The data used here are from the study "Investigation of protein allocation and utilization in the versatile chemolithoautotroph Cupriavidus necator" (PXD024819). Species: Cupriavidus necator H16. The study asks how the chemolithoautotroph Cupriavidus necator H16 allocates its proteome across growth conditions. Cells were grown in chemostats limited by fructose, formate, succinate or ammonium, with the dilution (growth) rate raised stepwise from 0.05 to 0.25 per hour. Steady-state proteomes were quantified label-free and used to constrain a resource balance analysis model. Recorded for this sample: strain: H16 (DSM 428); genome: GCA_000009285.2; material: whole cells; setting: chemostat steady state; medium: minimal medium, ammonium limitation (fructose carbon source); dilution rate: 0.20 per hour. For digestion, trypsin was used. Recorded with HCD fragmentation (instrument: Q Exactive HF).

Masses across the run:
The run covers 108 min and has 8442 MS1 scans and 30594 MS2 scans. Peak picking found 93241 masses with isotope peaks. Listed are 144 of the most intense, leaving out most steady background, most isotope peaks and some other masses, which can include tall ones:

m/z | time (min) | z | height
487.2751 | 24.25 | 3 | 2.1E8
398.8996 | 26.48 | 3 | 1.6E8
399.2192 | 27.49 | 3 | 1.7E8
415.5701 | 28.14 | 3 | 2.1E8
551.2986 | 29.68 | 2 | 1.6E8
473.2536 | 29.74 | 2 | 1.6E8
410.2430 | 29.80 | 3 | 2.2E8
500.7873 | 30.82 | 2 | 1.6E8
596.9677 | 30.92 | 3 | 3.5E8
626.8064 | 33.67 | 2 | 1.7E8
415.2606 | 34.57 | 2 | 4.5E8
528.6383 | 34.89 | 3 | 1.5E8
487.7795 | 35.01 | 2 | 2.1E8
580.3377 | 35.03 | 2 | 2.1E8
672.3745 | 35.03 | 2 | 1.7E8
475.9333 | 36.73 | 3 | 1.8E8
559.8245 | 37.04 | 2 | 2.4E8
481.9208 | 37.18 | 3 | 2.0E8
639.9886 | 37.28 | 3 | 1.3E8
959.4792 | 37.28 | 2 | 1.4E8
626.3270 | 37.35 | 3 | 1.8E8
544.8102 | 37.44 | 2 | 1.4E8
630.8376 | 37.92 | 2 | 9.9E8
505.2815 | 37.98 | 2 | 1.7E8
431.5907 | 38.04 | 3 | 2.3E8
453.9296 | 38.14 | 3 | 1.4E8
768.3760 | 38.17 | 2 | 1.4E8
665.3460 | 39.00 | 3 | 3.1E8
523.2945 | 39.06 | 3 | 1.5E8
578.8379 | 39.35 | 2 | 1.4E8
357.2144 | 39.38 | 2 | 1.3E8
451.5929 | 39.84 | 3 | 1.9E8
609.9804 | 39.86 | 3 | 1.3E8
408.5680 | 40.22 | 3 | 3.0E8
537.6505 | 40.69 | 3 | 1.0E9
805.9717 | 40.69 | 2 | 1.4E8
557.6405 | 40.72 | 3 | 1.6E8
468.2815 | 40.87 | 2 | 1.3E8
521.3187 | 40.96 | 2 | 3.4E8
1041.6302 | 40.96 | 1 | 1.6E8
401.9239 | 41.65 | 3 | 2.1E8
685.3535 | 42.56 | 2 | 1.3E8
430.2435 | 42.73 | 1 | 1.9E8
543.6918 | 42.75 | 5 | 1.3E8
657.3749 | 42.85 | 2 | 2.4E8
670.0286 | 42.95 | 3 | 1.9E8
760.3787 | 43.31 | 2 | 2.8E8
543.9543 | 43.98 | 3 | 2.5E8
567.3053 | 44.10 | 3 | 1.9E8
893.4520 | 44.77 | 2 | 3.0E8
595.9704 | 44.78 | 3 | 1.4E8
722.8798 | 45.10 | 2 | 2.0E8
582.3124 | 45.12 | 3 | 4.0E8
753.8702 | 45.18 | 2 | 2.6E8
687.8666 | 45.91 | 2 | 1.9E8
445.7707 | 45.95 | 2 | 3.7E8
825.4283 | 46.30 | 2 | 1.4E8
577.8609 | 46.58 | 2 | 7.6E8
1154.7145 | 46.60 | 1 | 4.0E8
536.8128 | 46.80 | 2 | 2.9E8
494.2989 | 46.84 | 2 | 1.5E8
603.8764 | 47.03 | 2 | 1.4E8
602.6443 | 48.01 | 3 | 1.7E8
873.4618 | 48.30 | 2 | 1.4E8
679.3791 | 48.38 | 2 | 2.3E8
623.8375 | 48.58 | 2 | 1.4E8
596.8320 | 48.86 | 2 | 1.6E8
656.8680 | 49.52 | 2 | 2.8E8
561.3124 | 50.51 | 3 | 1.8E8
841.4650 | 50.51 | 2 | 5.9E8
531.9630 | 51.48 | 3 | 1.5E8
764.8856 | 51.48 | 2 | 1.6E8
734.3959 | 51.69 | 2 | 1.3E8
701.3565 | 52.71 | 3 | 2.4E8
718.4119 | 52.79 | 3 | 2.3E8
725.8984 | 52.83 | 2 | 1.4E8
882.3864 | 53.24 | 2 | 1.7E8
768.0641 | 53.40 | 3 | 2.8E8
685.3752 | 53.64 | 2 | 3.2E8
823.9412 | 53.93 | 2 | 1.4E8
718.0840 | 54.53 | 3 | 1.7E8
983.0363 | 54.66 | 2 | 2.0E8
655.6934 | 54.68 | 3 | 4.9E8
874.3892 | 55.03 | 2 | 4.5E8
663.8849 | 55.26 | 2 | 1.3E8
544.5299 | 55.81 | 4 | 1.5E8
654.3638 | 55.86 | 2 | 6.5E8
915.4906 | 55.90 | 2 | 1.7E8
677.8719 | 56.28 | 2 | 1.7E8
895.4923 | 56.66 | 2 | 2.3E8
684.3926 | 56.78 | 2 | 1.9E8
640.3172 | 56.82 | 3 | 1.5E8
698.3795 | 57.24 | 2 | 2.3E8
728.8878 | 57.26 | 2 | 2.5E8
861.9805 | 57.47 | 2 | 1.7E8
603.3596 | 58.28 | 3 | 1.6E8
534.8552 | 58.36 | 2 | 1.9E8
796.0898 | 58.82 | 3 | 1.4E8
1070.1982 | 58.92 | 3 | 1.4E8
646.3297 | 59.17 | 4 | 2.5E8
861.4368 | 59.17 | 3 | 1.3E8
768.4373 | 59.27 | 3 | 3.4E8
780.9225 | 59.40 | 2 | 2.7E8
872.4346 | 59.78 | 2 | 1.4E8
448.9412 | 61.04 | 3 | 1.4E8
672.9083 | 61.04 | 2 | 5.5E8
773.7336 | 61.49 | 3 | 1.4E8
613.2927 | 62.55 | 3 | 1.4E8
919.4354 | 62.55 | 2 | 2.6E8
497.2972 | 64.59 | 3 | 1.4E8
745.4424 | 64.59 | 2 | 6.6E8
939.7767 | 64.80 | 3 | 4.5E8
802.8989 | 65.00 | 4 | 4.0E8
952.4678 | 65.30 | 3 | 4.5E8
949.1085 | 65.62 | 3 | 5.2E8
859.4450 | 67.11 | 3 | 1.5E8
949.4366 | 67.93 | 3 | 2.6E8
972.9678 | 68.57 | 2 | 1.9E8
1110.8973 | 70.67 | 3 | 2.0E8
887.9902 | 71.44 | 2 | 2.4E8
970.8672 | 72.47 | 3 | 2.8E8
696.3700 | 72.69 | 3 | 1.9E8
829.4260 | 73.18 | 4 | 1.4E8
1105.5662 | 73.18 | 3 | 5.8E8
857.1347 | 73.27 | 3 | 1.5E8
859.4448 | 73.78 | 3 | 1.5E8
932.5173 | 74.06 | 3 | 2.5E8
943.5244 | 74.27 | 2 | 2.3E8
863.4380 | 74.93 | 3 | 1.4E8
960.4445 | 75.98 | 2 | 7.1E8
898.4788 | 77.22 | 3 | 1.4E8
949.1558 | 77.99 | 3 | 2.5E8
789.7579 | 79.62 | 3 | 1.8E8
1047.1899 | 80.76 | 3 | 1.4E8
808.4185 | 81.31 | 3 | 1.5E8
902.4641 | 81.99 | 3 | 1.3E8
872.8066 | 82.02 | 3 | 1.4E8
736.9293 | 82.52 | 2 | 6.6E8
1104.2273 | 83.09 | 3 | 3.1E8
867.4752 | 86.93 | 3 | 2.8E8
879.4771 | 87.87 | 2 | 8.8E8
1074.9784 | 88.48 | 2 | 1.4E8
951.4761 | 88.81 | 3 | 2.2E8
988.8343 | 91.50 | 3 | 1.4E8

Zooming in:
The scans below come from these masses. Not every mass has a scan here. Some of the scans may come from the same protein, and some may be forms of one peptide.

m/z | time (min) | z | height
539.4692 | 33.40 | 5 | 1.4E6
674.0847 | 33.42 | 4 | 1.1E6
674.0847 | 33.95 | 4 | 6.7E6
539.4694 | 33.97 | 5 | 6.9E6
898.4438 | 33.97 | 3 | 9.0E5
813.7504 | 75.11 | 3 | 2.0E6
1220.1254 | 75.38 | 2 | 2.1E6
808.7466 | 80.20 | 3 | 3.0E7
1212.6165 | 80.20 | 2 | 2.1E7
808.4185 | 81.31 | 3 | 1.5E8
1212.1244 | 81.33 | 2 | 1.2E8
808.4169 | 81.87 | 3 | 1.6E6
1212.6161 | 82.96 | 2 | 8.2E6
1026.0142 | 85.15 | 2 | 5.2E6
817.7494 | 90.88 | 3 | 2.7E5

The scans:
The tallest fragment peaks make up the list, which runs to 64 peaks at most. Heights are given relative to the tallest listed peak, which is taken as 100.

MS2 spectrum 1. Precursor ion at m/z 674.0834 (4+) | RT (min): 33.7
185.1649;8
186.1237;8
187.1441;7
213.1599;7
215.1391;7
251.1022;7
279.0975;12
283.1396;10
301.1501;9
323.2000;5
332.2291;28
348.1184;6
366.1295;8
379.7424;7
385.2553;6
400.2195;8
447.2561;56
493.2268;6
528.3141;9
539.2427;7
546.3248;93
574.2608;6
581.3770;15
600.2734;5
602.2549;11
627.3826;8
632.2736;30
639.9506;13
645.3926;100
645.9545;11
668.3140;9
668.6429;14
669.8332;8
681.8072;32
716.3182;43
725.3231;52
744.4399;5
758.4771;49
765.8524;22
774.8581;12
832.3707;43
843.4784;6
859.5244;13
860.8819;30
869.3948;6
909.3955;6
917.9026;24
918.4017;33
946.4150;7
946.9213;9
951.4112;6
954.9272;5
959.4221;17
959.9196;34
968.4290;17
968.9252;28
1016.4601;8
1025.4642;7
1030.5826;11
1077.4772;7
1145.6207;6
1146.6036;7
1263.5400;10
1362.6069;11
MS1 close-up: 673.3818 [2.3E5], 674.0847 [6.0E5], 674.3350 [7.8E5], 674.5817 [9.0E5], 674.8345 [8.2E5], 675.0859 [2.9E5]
Peptide matches:
- YDSVHGRFDGEVSVDGNTLVVN[Deamidated]GKK, 0.85
- another sequence or form, 0.15
Protein: Glyceraldehyde-3-phosphate dehydrogenase (gapA, Q0K700)
What each peak is:
185.1649,int. LV-CO
186.1237,int. GK
187.1441,int. TL-CO
213.1599,int. LV
215.1391,int. TL
251.1022,a(2)
279.0975,b(2)
301.1501,int. N[Deamidated]GK
323.2000,y(6)++
332.2291,y(3)
348.1184,b(3)-H2O
366.1295,b(3)
379.7424,y(7)++
400.2195,int. VN[Deamidated]GK
447.2561,y(4)
539.2427,b(9)++
546.3248,y(5)
574.2608,b(16)+++
602.2549,b(5)
632.2736,b(11)++
645.3926,y(6)
645.9545,b(18)+++
669.8332,precursor-NH3++++
681.8072,b(12)++
716.3182,b(13)-H2O++
725.3231,b(13)++
758.4771,y(7)
765.8524,b(14)-H2O++
774.8581,b(14)++
832.3707,b(15)++
859.5244,y(8)
860.8819,b(16)++
909.3955,b(17)-NH3++
917.9026,b(17)++
918.4017,b(17)++ iso1
959.4221,b(18)-H2O++
959.9196,b(18)-NH3++
968.4290,b(18)++
968.9252,b(18)++ iso1
1016.4601,b(19)-NH3++
1030.5826,y(10)
1077.4772,b(9)
1145.6207,y(11)
1263.5400,b(11)
1362.6069,b(12)

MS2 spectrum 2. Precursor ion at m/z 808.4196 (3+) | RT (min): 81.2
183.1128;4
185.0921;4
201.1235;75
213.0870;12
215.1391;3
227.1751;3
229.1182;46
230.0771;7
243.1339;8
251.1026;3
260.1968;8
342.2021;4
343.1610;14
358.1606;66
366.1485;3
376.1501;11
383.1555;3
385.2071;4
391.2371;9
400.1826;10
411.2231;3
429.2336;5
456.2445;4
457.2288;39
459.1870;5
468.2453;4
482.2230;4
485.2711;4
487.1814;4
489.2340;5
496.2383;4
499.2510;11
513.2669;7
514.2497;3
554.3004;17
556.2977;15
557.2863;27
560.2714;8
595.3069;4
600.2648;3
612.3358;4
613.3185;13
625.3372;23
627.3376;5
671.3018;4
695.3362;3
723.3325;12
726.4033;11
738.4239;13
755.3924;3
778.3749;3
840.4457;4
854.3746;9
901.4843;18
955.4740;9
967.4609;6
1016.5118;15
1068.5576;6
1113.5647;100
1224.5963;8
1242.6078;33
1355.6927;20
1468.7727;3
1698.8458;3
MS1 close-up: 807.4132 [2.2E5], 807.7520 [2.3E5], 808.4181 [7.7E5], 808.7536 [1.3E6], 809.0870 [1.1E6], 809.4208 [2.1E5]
Peptide matches:
- DIEVVGINDLLEPDYLAYMLK, 0.99
Protein: Glyceraldehyde-3-phosphate dehydrogenase (gapA, Q0K700)
What each peak is:
185.0921,int. PD-CO
201.1235,a(2)
213.0870,int. PD
215.1391,int. IE-CO
227.1751,int. LL
229.1182,b(2)
230.0771,int. ND
243.1339,int. IE
260.1968,y(2)
342.2021,int. IEV
343.1610,int. IND
358.1606,b(3)
366.1485,int. AYM
376.1501,int. PDY
385.2071,int. EVVG
391.2371,y(3)
400.1826,int. GIND
429.2336,a(4)
456.2445,int. INDL
457.2288,b(4)
489.2340,int. PDYL
554.3004,y(4)
556.2977,b(5)
557.2863,y(9)++
560.2714,int. PDYLA
595.3069,b(6)-H2O
613.3185,b(6)
625.3372,y(5)
723.3325,int. PDYLAY
726.4033,b(7)
738.4239,y(6)
840.4457,b(8)
901.4843,y(7)
955.4740,b(9)
1016.5118,y(8)
1068.5576,b(10)
1113.5647,y(9)
1224.5963,y(10)-H2O
1242.6078,y(10)
1355.6927,y(11)
1468.7727,y(12)

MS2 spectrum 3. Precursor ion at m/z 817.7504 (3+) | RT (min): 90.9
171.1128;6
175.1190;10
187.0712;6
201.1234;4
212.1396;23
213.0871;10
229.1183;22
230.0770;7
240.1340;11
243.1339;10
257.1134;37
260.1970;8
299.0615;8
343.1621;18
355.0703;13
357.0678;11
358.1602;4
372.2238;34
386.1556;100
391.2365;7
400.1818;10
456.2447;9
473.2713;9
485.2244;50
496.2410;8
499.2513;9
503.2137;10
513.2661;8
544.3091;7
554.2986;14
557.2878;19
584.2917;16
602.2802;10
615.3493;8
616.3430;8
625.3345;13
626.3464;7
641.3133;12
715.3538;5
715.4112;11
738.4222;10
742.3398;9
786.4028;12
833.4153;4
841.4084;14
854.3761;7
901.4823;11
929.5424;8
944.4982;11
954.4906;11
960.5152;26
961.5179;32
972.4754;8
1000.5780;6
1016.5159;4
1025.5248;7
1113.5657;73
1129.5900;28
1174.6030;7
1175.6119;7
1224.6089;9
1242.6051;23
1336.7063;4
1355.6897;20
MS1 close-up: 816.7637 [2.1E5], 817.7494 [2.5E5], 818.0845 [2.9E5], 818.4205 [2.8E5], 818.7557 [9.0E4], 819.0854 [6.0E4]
Relative to scan 2, the neutral mass is about 27.99 Da heavier. Shared peaks include that scan's y(5), y(6), y(7), y(8), y(9), y(9)++, y(10) and y(11). Shifted by that mass: that scan's b(2) to 257.1134, b(3) to 386.1556, b(4) to 485.2244, b(5) to 584.2917, b(6) to 641.3133.
Peptide matches:
- [Formyl]-DIEVVGINDLLEPDYLAYMLK, 0.90
Protein: Glyceraldehyde-3-phosphate dehydrogenase (gapA, Q0K700)
What each peak is:
171.1128,int. GI
213.0871,int. PD
229.1183,a(2)
230.0770,int. ND
243.1339,int. IE
257.1134,b(2)
260.1970,y(2)
343.1621,int. IND
358.1602,a(3)
386.1556,b(3)
391.2365,y(3)
400.1818,int. GIND
456.2447,int. INDL
485.2244,b(4)
554.2986,y(4)
557.2878,y(9)++
584.2917,b(5)
625.3345,y(5)
641.3133,b(6)
738.4222,y(6)
901.4823,y(7)
1016.5159,y(8)
1113.5657,y(9)
1242.6051,y(10)
1355.6897,y(11)

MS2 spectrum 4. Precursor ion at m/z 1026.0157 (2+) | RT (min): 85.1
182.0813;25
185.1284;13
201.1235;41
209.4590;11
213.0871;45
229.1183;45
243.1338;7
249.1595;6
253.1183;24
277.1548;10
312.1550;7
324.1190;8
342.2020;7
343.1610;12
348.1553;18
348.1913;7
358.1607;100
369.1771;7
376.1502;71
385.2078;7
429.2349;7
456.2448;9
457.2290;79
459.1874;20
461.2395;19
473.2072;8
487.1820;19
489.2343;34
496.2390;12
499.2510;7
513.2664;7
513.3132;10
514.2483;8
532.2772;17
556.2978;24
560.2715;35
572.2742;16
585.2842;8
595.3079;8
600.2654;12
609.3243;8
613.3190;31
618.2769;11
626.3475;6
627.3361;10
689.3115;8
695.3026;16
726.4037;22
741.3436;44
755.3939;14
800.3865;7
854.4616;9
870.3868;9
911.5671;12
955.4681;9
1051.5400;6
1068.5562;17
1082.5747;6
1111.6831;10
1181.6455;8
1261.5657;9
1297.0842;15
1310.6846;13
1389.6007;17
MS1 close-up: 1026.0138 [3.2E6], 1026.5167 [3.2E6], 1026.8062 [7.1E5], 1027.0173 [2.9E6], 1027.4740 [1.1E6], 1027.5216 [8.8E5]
Against scan 2, this peptide measures about 372.22 Da lighter. Recurring here: scan 2's b(2), b(3), b(4), b(5), b(6), b(7), b(9) and b(10). Shifted by that mass: that scan's y(4) to 182.0813 (y(1) here), y(5) to 253.1183 (y(2) here), y(9) to 741.3436 (y(6) here), y(10) to 870.3868 (y(7) here).
Peptide matches:
- DIEVVGINDLLEPDYLAY, 0.99
Protein: Glyceraldehyde-3-phosphate dehydrogenase (gapA, Q0K700)
What each peak is:
182.0813,y(1)
185.1284,int. LA
201.1235,a(2)
213.0871,int. PD
229.1183,b(2)
243.1338,int. IE
249.1595,int. YL-CO
253.1183,y(2)
277.1548,int. YL
342.2020,int. IEV
343.1610,int. IND
348.1913,y(3)-H2O
358.1607,b(3)
376.1502,int. PDY
385.2078,int. EVVG
429.2349,a(4)
456.2448,int. INDL
457.2290,b(4)
489.2343,int. PDYL
556.2978,b(5)
560.2715,int. PDYLA
595.3079,b(6)-H2O
613.3190,b(6)
726.4037,b(7)
741.3436,y(6)
870.3868,y(7)
955.4681,b(9)
1051.5400,b(10)-NH3
1068.5562,b(10)
1181.6455,b(11)
1310.6846,b(12)

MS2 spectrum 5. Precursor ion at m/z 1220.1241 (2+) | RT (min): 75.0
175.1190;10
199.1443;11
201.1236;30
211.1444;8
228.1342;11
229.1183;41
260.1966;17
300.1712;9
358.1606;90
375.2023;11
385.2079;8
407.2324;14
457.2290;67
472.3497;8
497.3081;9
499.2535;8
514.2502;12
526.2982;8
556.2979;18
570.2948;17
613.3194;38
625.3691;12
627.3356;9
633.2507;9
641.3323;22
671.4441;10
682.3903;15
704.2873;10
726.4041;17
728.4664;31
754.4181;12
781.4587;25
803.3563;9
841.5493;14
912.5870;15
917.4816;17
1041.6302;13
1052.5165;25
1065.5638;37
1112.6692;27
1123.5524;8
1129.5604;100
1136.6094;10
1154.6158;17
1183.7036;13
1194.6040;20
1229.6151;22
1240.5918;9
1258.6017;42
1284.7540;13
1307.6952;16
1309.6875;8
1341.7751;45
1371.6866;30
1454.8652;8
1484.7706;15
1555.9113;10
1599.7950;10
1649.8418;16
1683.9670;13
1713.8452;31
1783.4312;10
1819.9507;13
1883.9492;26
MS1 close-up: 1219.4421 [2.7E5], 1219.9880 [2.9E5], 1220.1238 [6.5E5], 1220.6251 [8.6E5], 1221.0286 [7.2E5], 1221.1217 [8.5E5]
Against scan 2, this peptide measures about 16.00 Da heavier. Shared peaks include scan 2's b(2), b(3), b(4), b(5), b(6), b(7) and y(2). Moved by the same mass: that scan's y(3) to 407.2324, y(4) to 570.2948, y(5) to 641.3323, y(6) to 754.4181, y(7) to 917.4816.
Peptide matches:
- DIEVVGINDLLEPDYLAYM[Oxidation]LK, 0.99
Protein: Glyceraldehyde-3-phosphate dehydrogenase (gapA, Q0K700)
What each peak is:
199.1443,int. VV
201.1236,a(2)
228.1342,int. IN
229.1183,b(2)
260.1966,y(2)
358.1606,b(3)
385.2079,int. EVVG
407.2324,y(3)
457.2290,b(4)
556.2979,b(5)
570.2948,y(4)
613.3194,b(6)
641.3323,y(5)
726.4041,b(7)
754.4181,y(6)
917.4816,y(7)
1065.5638,y(9)-CH4SO
1129.5604,y(9)
1194.6040,y(10)-CH4SO
1240.5918,y(10)-H2O
1258.6017,y(10)
1307.6952,y(11)-CH4SO
1371.6866,y(11)
1484.7706,y(12)
1599.7950,y(13)
1649.8418,y(14)-CH4SO
1713.8452,y(14)
1819.9507,y(16)-CH4SO
1883.9492,y(16)

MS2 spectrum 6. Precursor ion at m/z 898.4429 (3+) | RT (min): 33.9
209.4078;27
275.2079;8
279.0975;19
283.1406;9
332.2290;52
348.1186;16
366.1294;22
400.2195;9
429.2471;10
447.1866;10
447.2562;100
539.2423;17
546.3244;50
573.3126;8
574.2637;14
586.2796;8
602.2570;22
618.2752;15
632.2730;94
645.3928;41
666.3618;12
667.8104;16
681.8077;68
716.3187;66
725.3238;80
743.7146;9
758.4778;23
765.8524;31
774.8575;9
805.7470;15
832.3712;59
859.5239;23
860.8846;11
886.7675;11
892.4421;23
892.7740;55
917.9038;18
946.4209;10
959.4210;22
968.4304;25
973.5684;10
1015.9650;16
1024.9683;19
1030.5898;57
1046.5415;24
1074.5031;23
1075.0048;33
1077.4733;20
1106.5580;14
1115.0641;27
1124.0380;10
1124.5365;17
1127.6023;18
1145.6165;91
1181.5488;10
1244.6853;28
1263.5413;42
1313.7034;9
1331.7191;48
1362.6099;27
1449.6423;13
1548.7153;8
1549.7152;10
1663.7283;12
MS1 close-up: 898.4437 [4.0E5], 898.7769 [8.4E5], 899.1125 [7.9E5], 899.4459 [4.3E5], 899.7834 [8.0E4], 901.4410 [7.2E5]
Same neutral mass as scan 1, at another charge and at about the same time. Recurring here: that scan's y(3), y(4), y(5), y(6), y(7), y(8), y(10) and y(11).
Peptide matches:
- YDSVHGRFDGEVSVDGNTLVVN[Deamidated]GKK, 0.90
Protein: Glyceraldehyde-3-phosphate dehydrogenase (gapA, Q0K700)
What each peak is:
275.2079,y(2)
279.0975,b(2)
332.2290,y(3)
348.1186,b(3)-H2O
366.1294,b(3)
400.2195,int. VN[Deamidated]GK
429.2471,y(4)-H2O
447.1866,b(4)-H2O
447.2562,y(4)
539.2423,b(9)++
546.3244,y(5)
573.3126,y(11)++
574.2637,a(5)
602.2570,b(5)
632.2730,b(11)++
645.3928,y(6)
666.3618,y(13)++
681.8077,b(12)++
716.3187,b(13)-H2O++
725.3238,b(13)++
758.4778,y(7)
765.8524,b(14)-H2O++
774.8575,b(14)++
805.7470,y(23)+++
832.3712,b(15)++
859.5239,y(8)
860.8846,b(16)++
892.4421,precursor-H2O+++
892.7740,precursor-NH3+++
917.9038,b(17)++
959.4210,b(18)-H2O++
968.4304,b(18)++
973.5684,y(9)
1015.9650,b(19)-H2O++
1024.9683,b(19)++
1030.5898,y(10)
1046.5415,y(20)++
1074.5031,b(20)++
1075.0048,b(20)++ iso1
1077.4733,b(9)
1106.5580,y(21)-NH3++
1115.0641,y(21)++
1124.0380,b(21)++
1124.5365,b(21)++ iso1
1127.6023,y(11)-H2O
1145.6165,y(11)
1181.5488,b(22)++
1244.6853,y(12)
1263.5413,b(11)
1313.7034,y(13)-H2O
1331.7191,y(13)
1362.6099,b(12)
1449.6423,b(13)
1548.7153,b(14)
1549.7152,b(14) iso1
1663.7283,b(15)

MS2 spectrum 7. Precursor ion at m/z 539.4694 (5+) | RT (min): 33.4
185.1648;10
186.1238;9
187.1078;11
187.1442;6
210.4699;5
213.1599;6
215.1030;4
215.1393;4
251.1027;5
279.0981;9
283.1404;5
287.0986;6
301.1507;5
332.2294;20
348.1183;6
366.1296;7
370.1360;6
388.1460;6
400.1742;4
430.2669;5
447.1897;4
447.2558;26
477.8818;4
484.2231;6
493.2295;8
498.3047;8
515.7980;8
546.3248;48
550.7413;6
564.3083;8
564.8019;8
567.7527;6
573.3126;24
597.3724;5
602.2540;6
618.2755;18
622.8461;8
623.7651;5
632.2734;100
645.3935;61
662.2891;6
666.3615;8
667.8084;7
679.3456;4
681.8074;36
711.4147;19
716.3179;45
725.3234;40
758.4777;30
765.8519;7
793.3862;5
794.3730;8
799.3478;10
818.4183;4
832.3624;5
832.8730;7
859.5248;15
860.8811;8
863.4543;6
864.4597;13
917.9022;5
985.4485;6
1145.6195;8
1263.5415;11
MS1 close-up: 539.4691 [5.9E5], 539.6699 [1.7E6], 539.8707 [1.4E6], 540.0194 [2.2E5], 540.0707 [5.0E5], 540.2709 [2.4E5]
The same neutral mass as scan 6, in a different charge state. Recurring here: that scan's y(4), y(5), y(6), y(7), y(8), y(11), y(11)++ and y(13)++.
Peptide matches:
- YDSVHGRFDGEVSVDGNTLVVN[Deamidated]GKK, 0.99
Protein: Glyceraldehyde-3-phosphate dehydrogenase (gapA, Q0K700)
What each peak is:
185.1648,int. LV-CO
186.1238,int. GK
187.1078,int. SV
187.1442,int. TL-CO
213.1599,int. LV
215.1030,int. VD
215.1393,int. TL
251.1027,a(2)
279.0981,b(2)
287.0986,int. DGN
301.1507,int. N[Deamidated]GK
332.2294,y(3)
348.1183,b(3)-H2O
366.1296,b(3)
388.1460,int. DGNT
430.2669,y(8)++
447.1897,b(4)-H2O
447.2558,y(4)
515.7980,y(10)++
546.3248,y(5)
564.3083,y(11)-H2O++
564.8019,y(11)-NH3++
567.7527,b(10)++
573.3126,y(11)++
602.2540,b(5)
622.8461,y(12)++
623.7651,b(11)-NH3++
632.2734,b(11)++
645.3935,y(6)
666.3615,y(13)++
681.8074,b(12)++
716.3179,b(13)-H2O++
725.3234,b(13)++
758.4777,y(7)
765.8519,b(14)-H2O++
859.5248,y(8)
860.8811,b(16)++
917.9022,b(17)++
1145.6195,y(11)
1263.5415,b(11)

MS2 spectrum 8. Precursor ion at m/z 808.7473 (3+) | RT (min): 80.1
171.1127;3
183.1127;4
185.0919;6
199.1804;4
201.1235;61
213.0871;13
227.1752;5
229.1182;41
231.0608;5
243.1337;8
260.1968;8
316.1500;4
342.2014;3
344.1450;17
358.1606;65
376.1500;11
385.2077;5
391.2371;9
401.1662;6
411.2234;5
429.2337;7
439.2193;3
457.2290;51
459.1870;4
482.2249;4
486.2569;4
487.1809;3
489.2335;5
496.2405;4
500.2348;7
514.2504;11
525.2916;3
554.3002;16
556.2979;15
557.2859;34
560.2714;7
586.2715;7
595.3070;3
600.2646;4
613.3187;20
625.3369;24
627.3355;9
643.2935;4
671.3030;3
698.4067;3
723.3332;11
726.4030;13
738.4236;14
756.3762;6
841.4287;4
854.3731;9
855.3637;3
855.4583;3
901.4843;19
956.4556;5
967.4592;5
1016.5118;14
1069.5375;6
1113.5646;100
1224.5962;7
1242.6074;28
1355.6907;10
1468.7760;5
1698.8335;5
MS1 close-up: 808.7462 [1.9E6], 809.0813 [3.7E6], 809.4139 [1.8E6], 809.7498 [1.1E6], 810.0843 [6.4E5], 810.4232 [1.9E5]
Relative to scan 2, this peptide measures about 0.98 Da heavier. Recurring here: that scan's y(6), y(7), y(8), y(9), y(9)++, y(10), y(11) and y(12). Shifted by that mass: scan 2's b(8) to 841.4287, b(9) to 956.4556, b(10) to 1069.5375.
Peptide matches:
- DIEVVGIN[Deamidated]DLLEPDYLAYMLK, 0.99
Protein: Glyceraldehyde-3-phosphate dehydrogenase (gapA, Q0K700)
What each peak is:
171.1127,int. GI
185.0919,int. PD-CO
199.1804,int. LL-CO
201.1235,a(2)
213.0871,int. PD
227.1752,int. LL
229.1182,b(2)
231.0608,int. N[Deamidated]D
243.1337,int. IE
260.1968,y(2)
342.2014,int. IEV
344.1450,int. IN[Deamidated]D
358.1606,b(3)
376.1500,int. PDY
385.2077,int. EVVG
391.2371,y(3)
401.1662,int. GIN[Deamidated]D
429.2337,a(4)
439.2193,b(4)-H2O
457.2290,b(4)
489.2335,int. PDYL
554.3002,y(4)
556.2979,b(5)
557.2859,y(9)++
560.2714,int. PDYLA
595.3070,b(6)-H2O
613.3187,b(6)
625.3369,y(5)
698.4067,a(7)
723.3332,int. PDYLAY
726.4030,b(7)
738.4236,y(6)
841.4287,b(8)
901.4843,y(7)
956.4556,b(9)
1016.5118,y(8)
1069.5375,b(10)
1113.5646,y(9)
1224.5962,y(10)-H2O
1242.6074,y(10)
1355.6907,y(11)
1468.7760,y(12)
1698.8335,y(14)

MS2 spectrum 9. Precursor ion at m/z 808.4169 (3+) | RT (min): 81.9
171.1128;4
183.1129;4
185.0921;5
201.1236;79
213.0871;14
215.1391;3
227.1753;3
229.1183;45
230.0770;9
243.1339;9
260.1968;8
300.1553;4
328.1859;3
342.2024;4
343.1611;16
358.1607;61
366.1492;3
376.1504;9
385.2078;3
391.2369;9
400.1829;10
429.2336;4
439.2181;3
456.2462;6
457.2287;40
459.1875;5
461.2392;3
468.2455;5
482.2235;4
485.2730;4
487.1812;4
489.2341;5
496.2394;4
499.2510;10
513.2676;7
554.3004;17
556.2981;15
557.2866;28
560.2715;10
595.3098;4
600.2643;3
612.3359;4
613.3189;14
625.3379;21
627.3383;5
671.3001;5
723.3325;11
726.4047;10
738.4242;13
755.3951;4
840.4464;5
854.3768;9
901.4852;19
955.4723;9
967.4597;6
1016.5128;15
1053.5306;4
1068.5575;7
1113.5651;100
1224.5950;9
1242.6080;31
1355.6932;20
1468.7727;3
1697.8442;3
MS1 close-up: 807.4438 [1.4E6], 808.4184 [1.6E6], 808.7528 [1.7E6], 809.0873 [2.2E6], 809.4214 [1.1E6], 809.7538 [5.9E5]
The same precursor as scan 2. Shared peaks include that scan's y(6), y(7), y(8), y(9), y(9)++, y(10), y(11) and y(12).
Peptide matches:
- DIEVVGINDLLEPDYLAYMLK, 0.99
Protein: Glyceraldehyde-3-phosphate dehydrogenase (gapA, Q0K700)
What each peak is:
171.1128,int. GI
185.0921,int. PD-CO
201.1236,a(2)
213.0871,int. PD
215.1391,int. IE-CO
227.1753,int. LL
229.1183,b(2)
230.0770,int. ND
243.1339,int. IE
260.1968,y(2)
328.1859,int. EVV
342.2024,int. IEV
343.1611,int. IND
358.1607,b(3)
366.1492,int. AYM
376.1504,int. PDY
385.2078,int. EVVG
391.2369,y(3)
400.1829,int. GIND
429.2336,a(4)
439.2181,b(4)-H2O
456.2462,int. INDL
457.2287,b(4)
489.2341,int. PDYL
554.3004,y(4)
556.2981,b(5)
557.2866,y(9)++
560.2715,int. PDYLA
595.3098,b(6)-H2O
613.3189,b(6)
625.3379,y(5)
723.3325,int. PDYLAY
726.4047,b(7)
738.4242,y(6)
840.4464,b(8)
901.4852,y(7)
955.4723,b(9)
1016.5128,y(8)
1068.5575,b(10)
1113.5651,y(9)
1224.5950,y(10)-H2O
1242.6080,y(10)
1355.6932,y(11)
1468.7727,y(12)
1697.8442,y(14)

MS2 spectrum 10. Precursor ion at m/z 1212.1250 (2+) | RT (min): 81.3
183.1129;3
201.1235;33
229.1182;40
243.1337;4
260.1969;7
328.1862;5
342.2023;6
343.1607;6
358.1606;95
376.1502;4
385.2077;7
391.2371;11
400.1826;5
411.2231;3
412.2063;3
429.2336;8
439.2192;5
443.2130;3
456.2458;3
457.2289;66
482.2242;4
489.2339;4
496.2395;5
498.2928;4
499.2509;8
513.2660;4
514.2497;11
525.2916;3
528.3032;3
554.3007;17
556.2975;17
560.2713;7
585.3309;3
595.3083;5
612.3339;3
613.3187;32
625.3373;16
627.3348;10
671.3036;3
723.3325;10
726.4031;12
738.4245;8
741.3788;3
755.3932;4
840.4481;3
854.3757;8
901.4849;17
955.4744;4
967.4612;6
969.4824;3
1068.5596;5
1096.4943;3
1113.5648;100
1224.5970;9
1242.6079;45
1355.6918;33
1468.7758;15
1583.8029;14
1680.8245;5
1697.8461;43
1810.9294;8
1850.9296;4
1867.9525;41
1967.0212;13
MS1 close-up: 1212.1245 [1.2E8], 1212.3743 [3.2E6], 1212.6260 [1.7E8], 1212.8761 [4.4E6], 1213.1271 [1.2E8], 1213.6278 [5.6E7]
The same neutral mass as scan 2, in a different charge state and at about the same time. Recurring here: that scan's y(4), y(5), y(6), y(7), y(9), y(10), y(11) and y(12).
Peptide matches:
- DIEVVGINDLLEPDYLAYMLK, 0.99
Protein: Glyceraldehyde-3-phosphate dehydrogenase (gapA, Q0K700)
What each peak is:
201.1235,a(2)
229.1182,b(2)
243.1337,int. IE
260.1969,y(2)
328.1862,int. EVV
342.2023,int. IEV
343.1607,int. IND
358.1606,b(3)
376.1502,int. PDY
385.2077,int. EVVG
391.2371,y(3)
400.1826,int. GIND
429.2336,a(4)
439.2192,b(4)-H2O
456.2458,int. INDL
457.2289,b(4)
489.2339,int. PDYL
528.3032,a(5)
554.3007,y(4)
556.2975,b(5)
560.2713,int. PDYLA
595.3083,b(6)-H2O
613.3187,b(6)
625.3373,y(5)
723.3325,int. PDYLAY
726.4031,b(7)
738.4245,y(6)
840.4481,b(8)
901.4849,y(7)
955.4744,b(9)
1068.5596,b(10)
1113.5648,y(9)
1224.5970,y(10)-H2O
1242.6079,y(10)
1355.6918,y(11)
1468.7758,y(12)
1583.8029,y(13)
1680.8245,y(14)-NH3
1697.8461,y(14)
1810.9294,y(15)
1850.9296,y(16)-NH3
1867.9525,y(16)
1967.0212,y(17)

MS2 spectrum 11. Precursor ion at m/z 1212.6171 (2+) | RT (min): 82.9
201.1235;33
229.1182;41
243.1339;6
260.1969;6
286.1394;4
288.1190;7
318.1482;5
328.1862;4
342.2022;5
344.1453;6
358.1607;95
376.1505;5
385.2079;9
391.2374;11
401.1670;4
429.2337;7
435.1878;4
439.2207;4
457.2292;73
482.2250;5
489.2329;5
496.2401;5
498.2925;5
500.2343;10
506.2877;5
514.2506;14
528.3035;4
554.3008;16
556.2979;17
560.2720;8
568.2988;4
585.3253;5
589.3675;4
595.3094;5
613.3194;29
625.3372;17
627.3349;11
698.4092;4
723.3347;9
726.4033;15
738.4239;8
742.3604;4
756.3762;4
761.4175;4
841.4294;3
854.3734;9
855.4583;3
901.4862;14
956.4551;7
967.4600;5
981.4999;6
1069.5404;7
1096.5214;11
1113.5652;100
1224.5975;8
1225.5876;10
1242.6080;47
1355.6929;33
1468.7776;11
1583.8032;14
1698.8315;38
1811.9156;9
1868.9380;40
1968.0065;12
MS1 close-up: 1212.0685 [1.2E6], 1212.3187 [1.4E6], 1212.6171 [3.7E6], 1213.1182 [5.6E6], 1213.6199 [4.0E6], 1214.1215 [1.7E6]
Same neutral mass as scan 8, in a different charge state, but 3 min later. The peaks in common include scan 8's y(5), y(6), y(7), y(9), y(10), y(11), y(12) and y(14).
Peptide matches:
- DIEVVGIN[Deamidated]DLLEPDYLAYMLK, 0.99
Protein: Glyceraldehyde-3-phosphate dehydrogenase (gapA, Q0K700)
What each peak is:
201.1235,a(2)
229.1182,b(2)
243.1339,int. IE
260.1969,y(2)
286.1394,int. GIN[Deamidated]
328.1862,int. EVV
342.2022,int. IEV
344.1453,int. IN[Deamidated]D
358.1607,b(3)
376.1505,int. PDY
385.2079,int. EVVG
391.2374,y(3)
401.1670,int. GIN[Deamidated]D
429.2337,a(4)
439.2207,b(4)-H2O
457.2292,b(4)
489.2329,int. PDYL
528.3035,a(5)
554.3008,y(4)
556.2979,b(5)
560.2720,int. PDYLA
585.3253,a(6)
595.3094,b(6)-H2O
613.3194,b(6)
625.3372,y(5)
698.4092,a(7)
723.3347,int. PDYLAY
726.4033,b(7)
738.4239,y(6)
841.4294,b(8)
901.4862,y(7)
956.4551,b(9)
1069.5404,b(10)
1113.5652,y(9)
1224.5975,y(10)-H2O
1225.5876,y(10)-NH3
1242.6080,y(10)
1355.6929,y(11)
1468.7776,y(12)
1583.8032,y(13)
1698.8315,y(14)
1811.9156,y(15)
1868.9380,y(16)
1968.0065,y(17)

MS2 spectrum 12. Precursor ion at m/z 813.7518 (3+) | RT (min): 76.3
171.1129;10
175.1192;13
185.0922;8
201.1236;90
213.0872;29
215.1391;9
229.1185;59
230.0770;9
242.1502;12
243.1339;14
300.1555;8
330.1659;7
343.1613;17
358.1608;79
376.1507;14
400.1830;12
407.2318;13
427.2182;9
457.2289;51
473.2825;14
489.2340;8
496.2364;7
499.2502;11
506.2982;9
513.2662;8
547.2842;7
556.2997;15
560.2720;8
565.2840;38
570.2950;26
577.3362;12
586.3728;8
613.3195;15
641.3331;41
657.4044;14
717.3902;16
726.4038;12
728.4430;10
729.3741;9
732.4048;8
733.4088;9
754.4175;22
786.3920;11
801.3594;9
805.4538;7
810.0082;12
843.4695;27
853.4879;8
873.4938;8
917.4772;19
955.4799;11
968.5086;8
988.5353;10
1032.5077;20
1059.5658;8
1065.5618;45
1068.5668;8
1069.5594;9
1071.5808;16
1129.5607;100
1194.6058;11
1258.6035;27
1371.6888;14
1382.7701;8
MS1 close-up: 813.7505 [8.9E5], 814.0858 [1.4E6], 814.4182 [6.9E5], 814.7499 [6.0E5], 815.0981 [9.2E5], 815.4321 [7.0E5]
Same neutral mass as scan 5, in a different charge state. Shared peaks include scan 5's y(3), y(4), y(5), y(6), y(7), y(9), y(10) and y(11).
Peptide matches:
- DIEVVGINDLLEPDYLAYM[Oxidation]LK, 0.99
Protein: Glyceraldehyde-3-phosphate dehydrogenase (gapA, Q0K700)
What each peak is:
171.1129,int. GI
185.0922,int. PD-CO
201.1236,a(2)
213.0872,int. PD
215.1391,int. IE-CO
229.1185,b(2)
230.0770,int. ND
243.1339,int. IE
330.1659,a(3)
343.1613,int. IND
358.1608,b(3)
376.1507,int. PDY
400.1830,int. GIND
407.2318,y(3)
457.2289,b(4)
489.2340,int. PDYL
506.2982,y(4)-CH4SO
556.2997,b(5)
560.2720,int. PDYLA
565.2840,y(9)++
570.2950,y(4)
577.3362,y(5)-CH4SO
613.3195,b(6)
641.3331,y(5)
726.4038,b(7)
754.4175,y(6)
853.4879,y(7)-CH4SO
917.4772,y(7)
955.4799,b(9)
968.5086,y(8)-CH4SO
1032.5077,y(8)
1065.5618,y(9)-CH4SO
1068.5668,b(10)
1129.5607,y(9)
1194.6058,y(10)-CH4SO
1258.6035,y(10)
1371.6888,y(11)

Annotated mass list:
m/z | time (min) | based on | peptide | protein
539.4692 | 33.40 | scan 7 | YDSVHGRFDGEVSVDGNTLVVN[Deamidated]GKK | gapA
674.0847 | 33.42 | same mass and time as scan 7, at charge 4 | YDSVHGRFDGEVSVDGNTLVVN[Deamidated]GKK | gapA
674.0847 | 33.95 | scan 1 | YDSVHGRFDGEVSVDGNTLVVN[Deamidated]GKK | gapA
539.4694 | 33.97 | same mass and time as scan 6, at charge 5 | YDSVHGRFDGEVSVDGNTLVVN[Deamidated]GKK | gapA
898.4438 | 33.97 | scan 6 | YDSVHGRFDGEVSVDGNTLVVN[Deamidated]GKK | gapA
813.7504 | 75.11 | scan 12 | DIEVVGINDLLEPDYLAYM[Oxidation]LK | gapA
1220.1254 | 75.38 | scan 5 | DIEVVGINDLLEPDYLAYM[Oxidation]LK | gapA
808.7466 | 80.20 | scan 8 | DIEVVGIN[Deamidated]DLLEPDYLAYMLK | gapA
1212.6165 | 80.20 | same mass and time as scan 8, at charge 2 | DIEVVGIN[Deamidated]DLLEPDYLAYMLK | gapA
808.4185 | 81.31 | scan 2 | DIEVVGINDLLEPDYLAYMLK | gapA
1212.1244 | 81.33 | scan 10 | DIEVVGINDLLEPDYLAYMLK | gapA
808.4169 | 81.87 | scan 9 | DIEVVGINDLLEPDYLAYMLK | gapA
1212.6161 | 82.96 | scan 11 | DIEVVGIN[Deamidated]DLLEPDYLAYMLK | gapA
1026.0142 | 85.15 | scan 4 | DIEVVGINDLLEPDYLAY | gapA
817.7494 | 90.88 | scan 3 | [Formyl]-DIEVVGINDLLEPDYLAYMLK | gapA

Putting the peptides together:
- Scans 1, 2, 3, 4, 5, 6, 7, 8, 9, 10, 11 and 12: 3 peptides of Glyceraldehyde-3-phosphate dehydrogenase (gapA, Q0K700). These scans cover residues 27-72 of its 332 residues.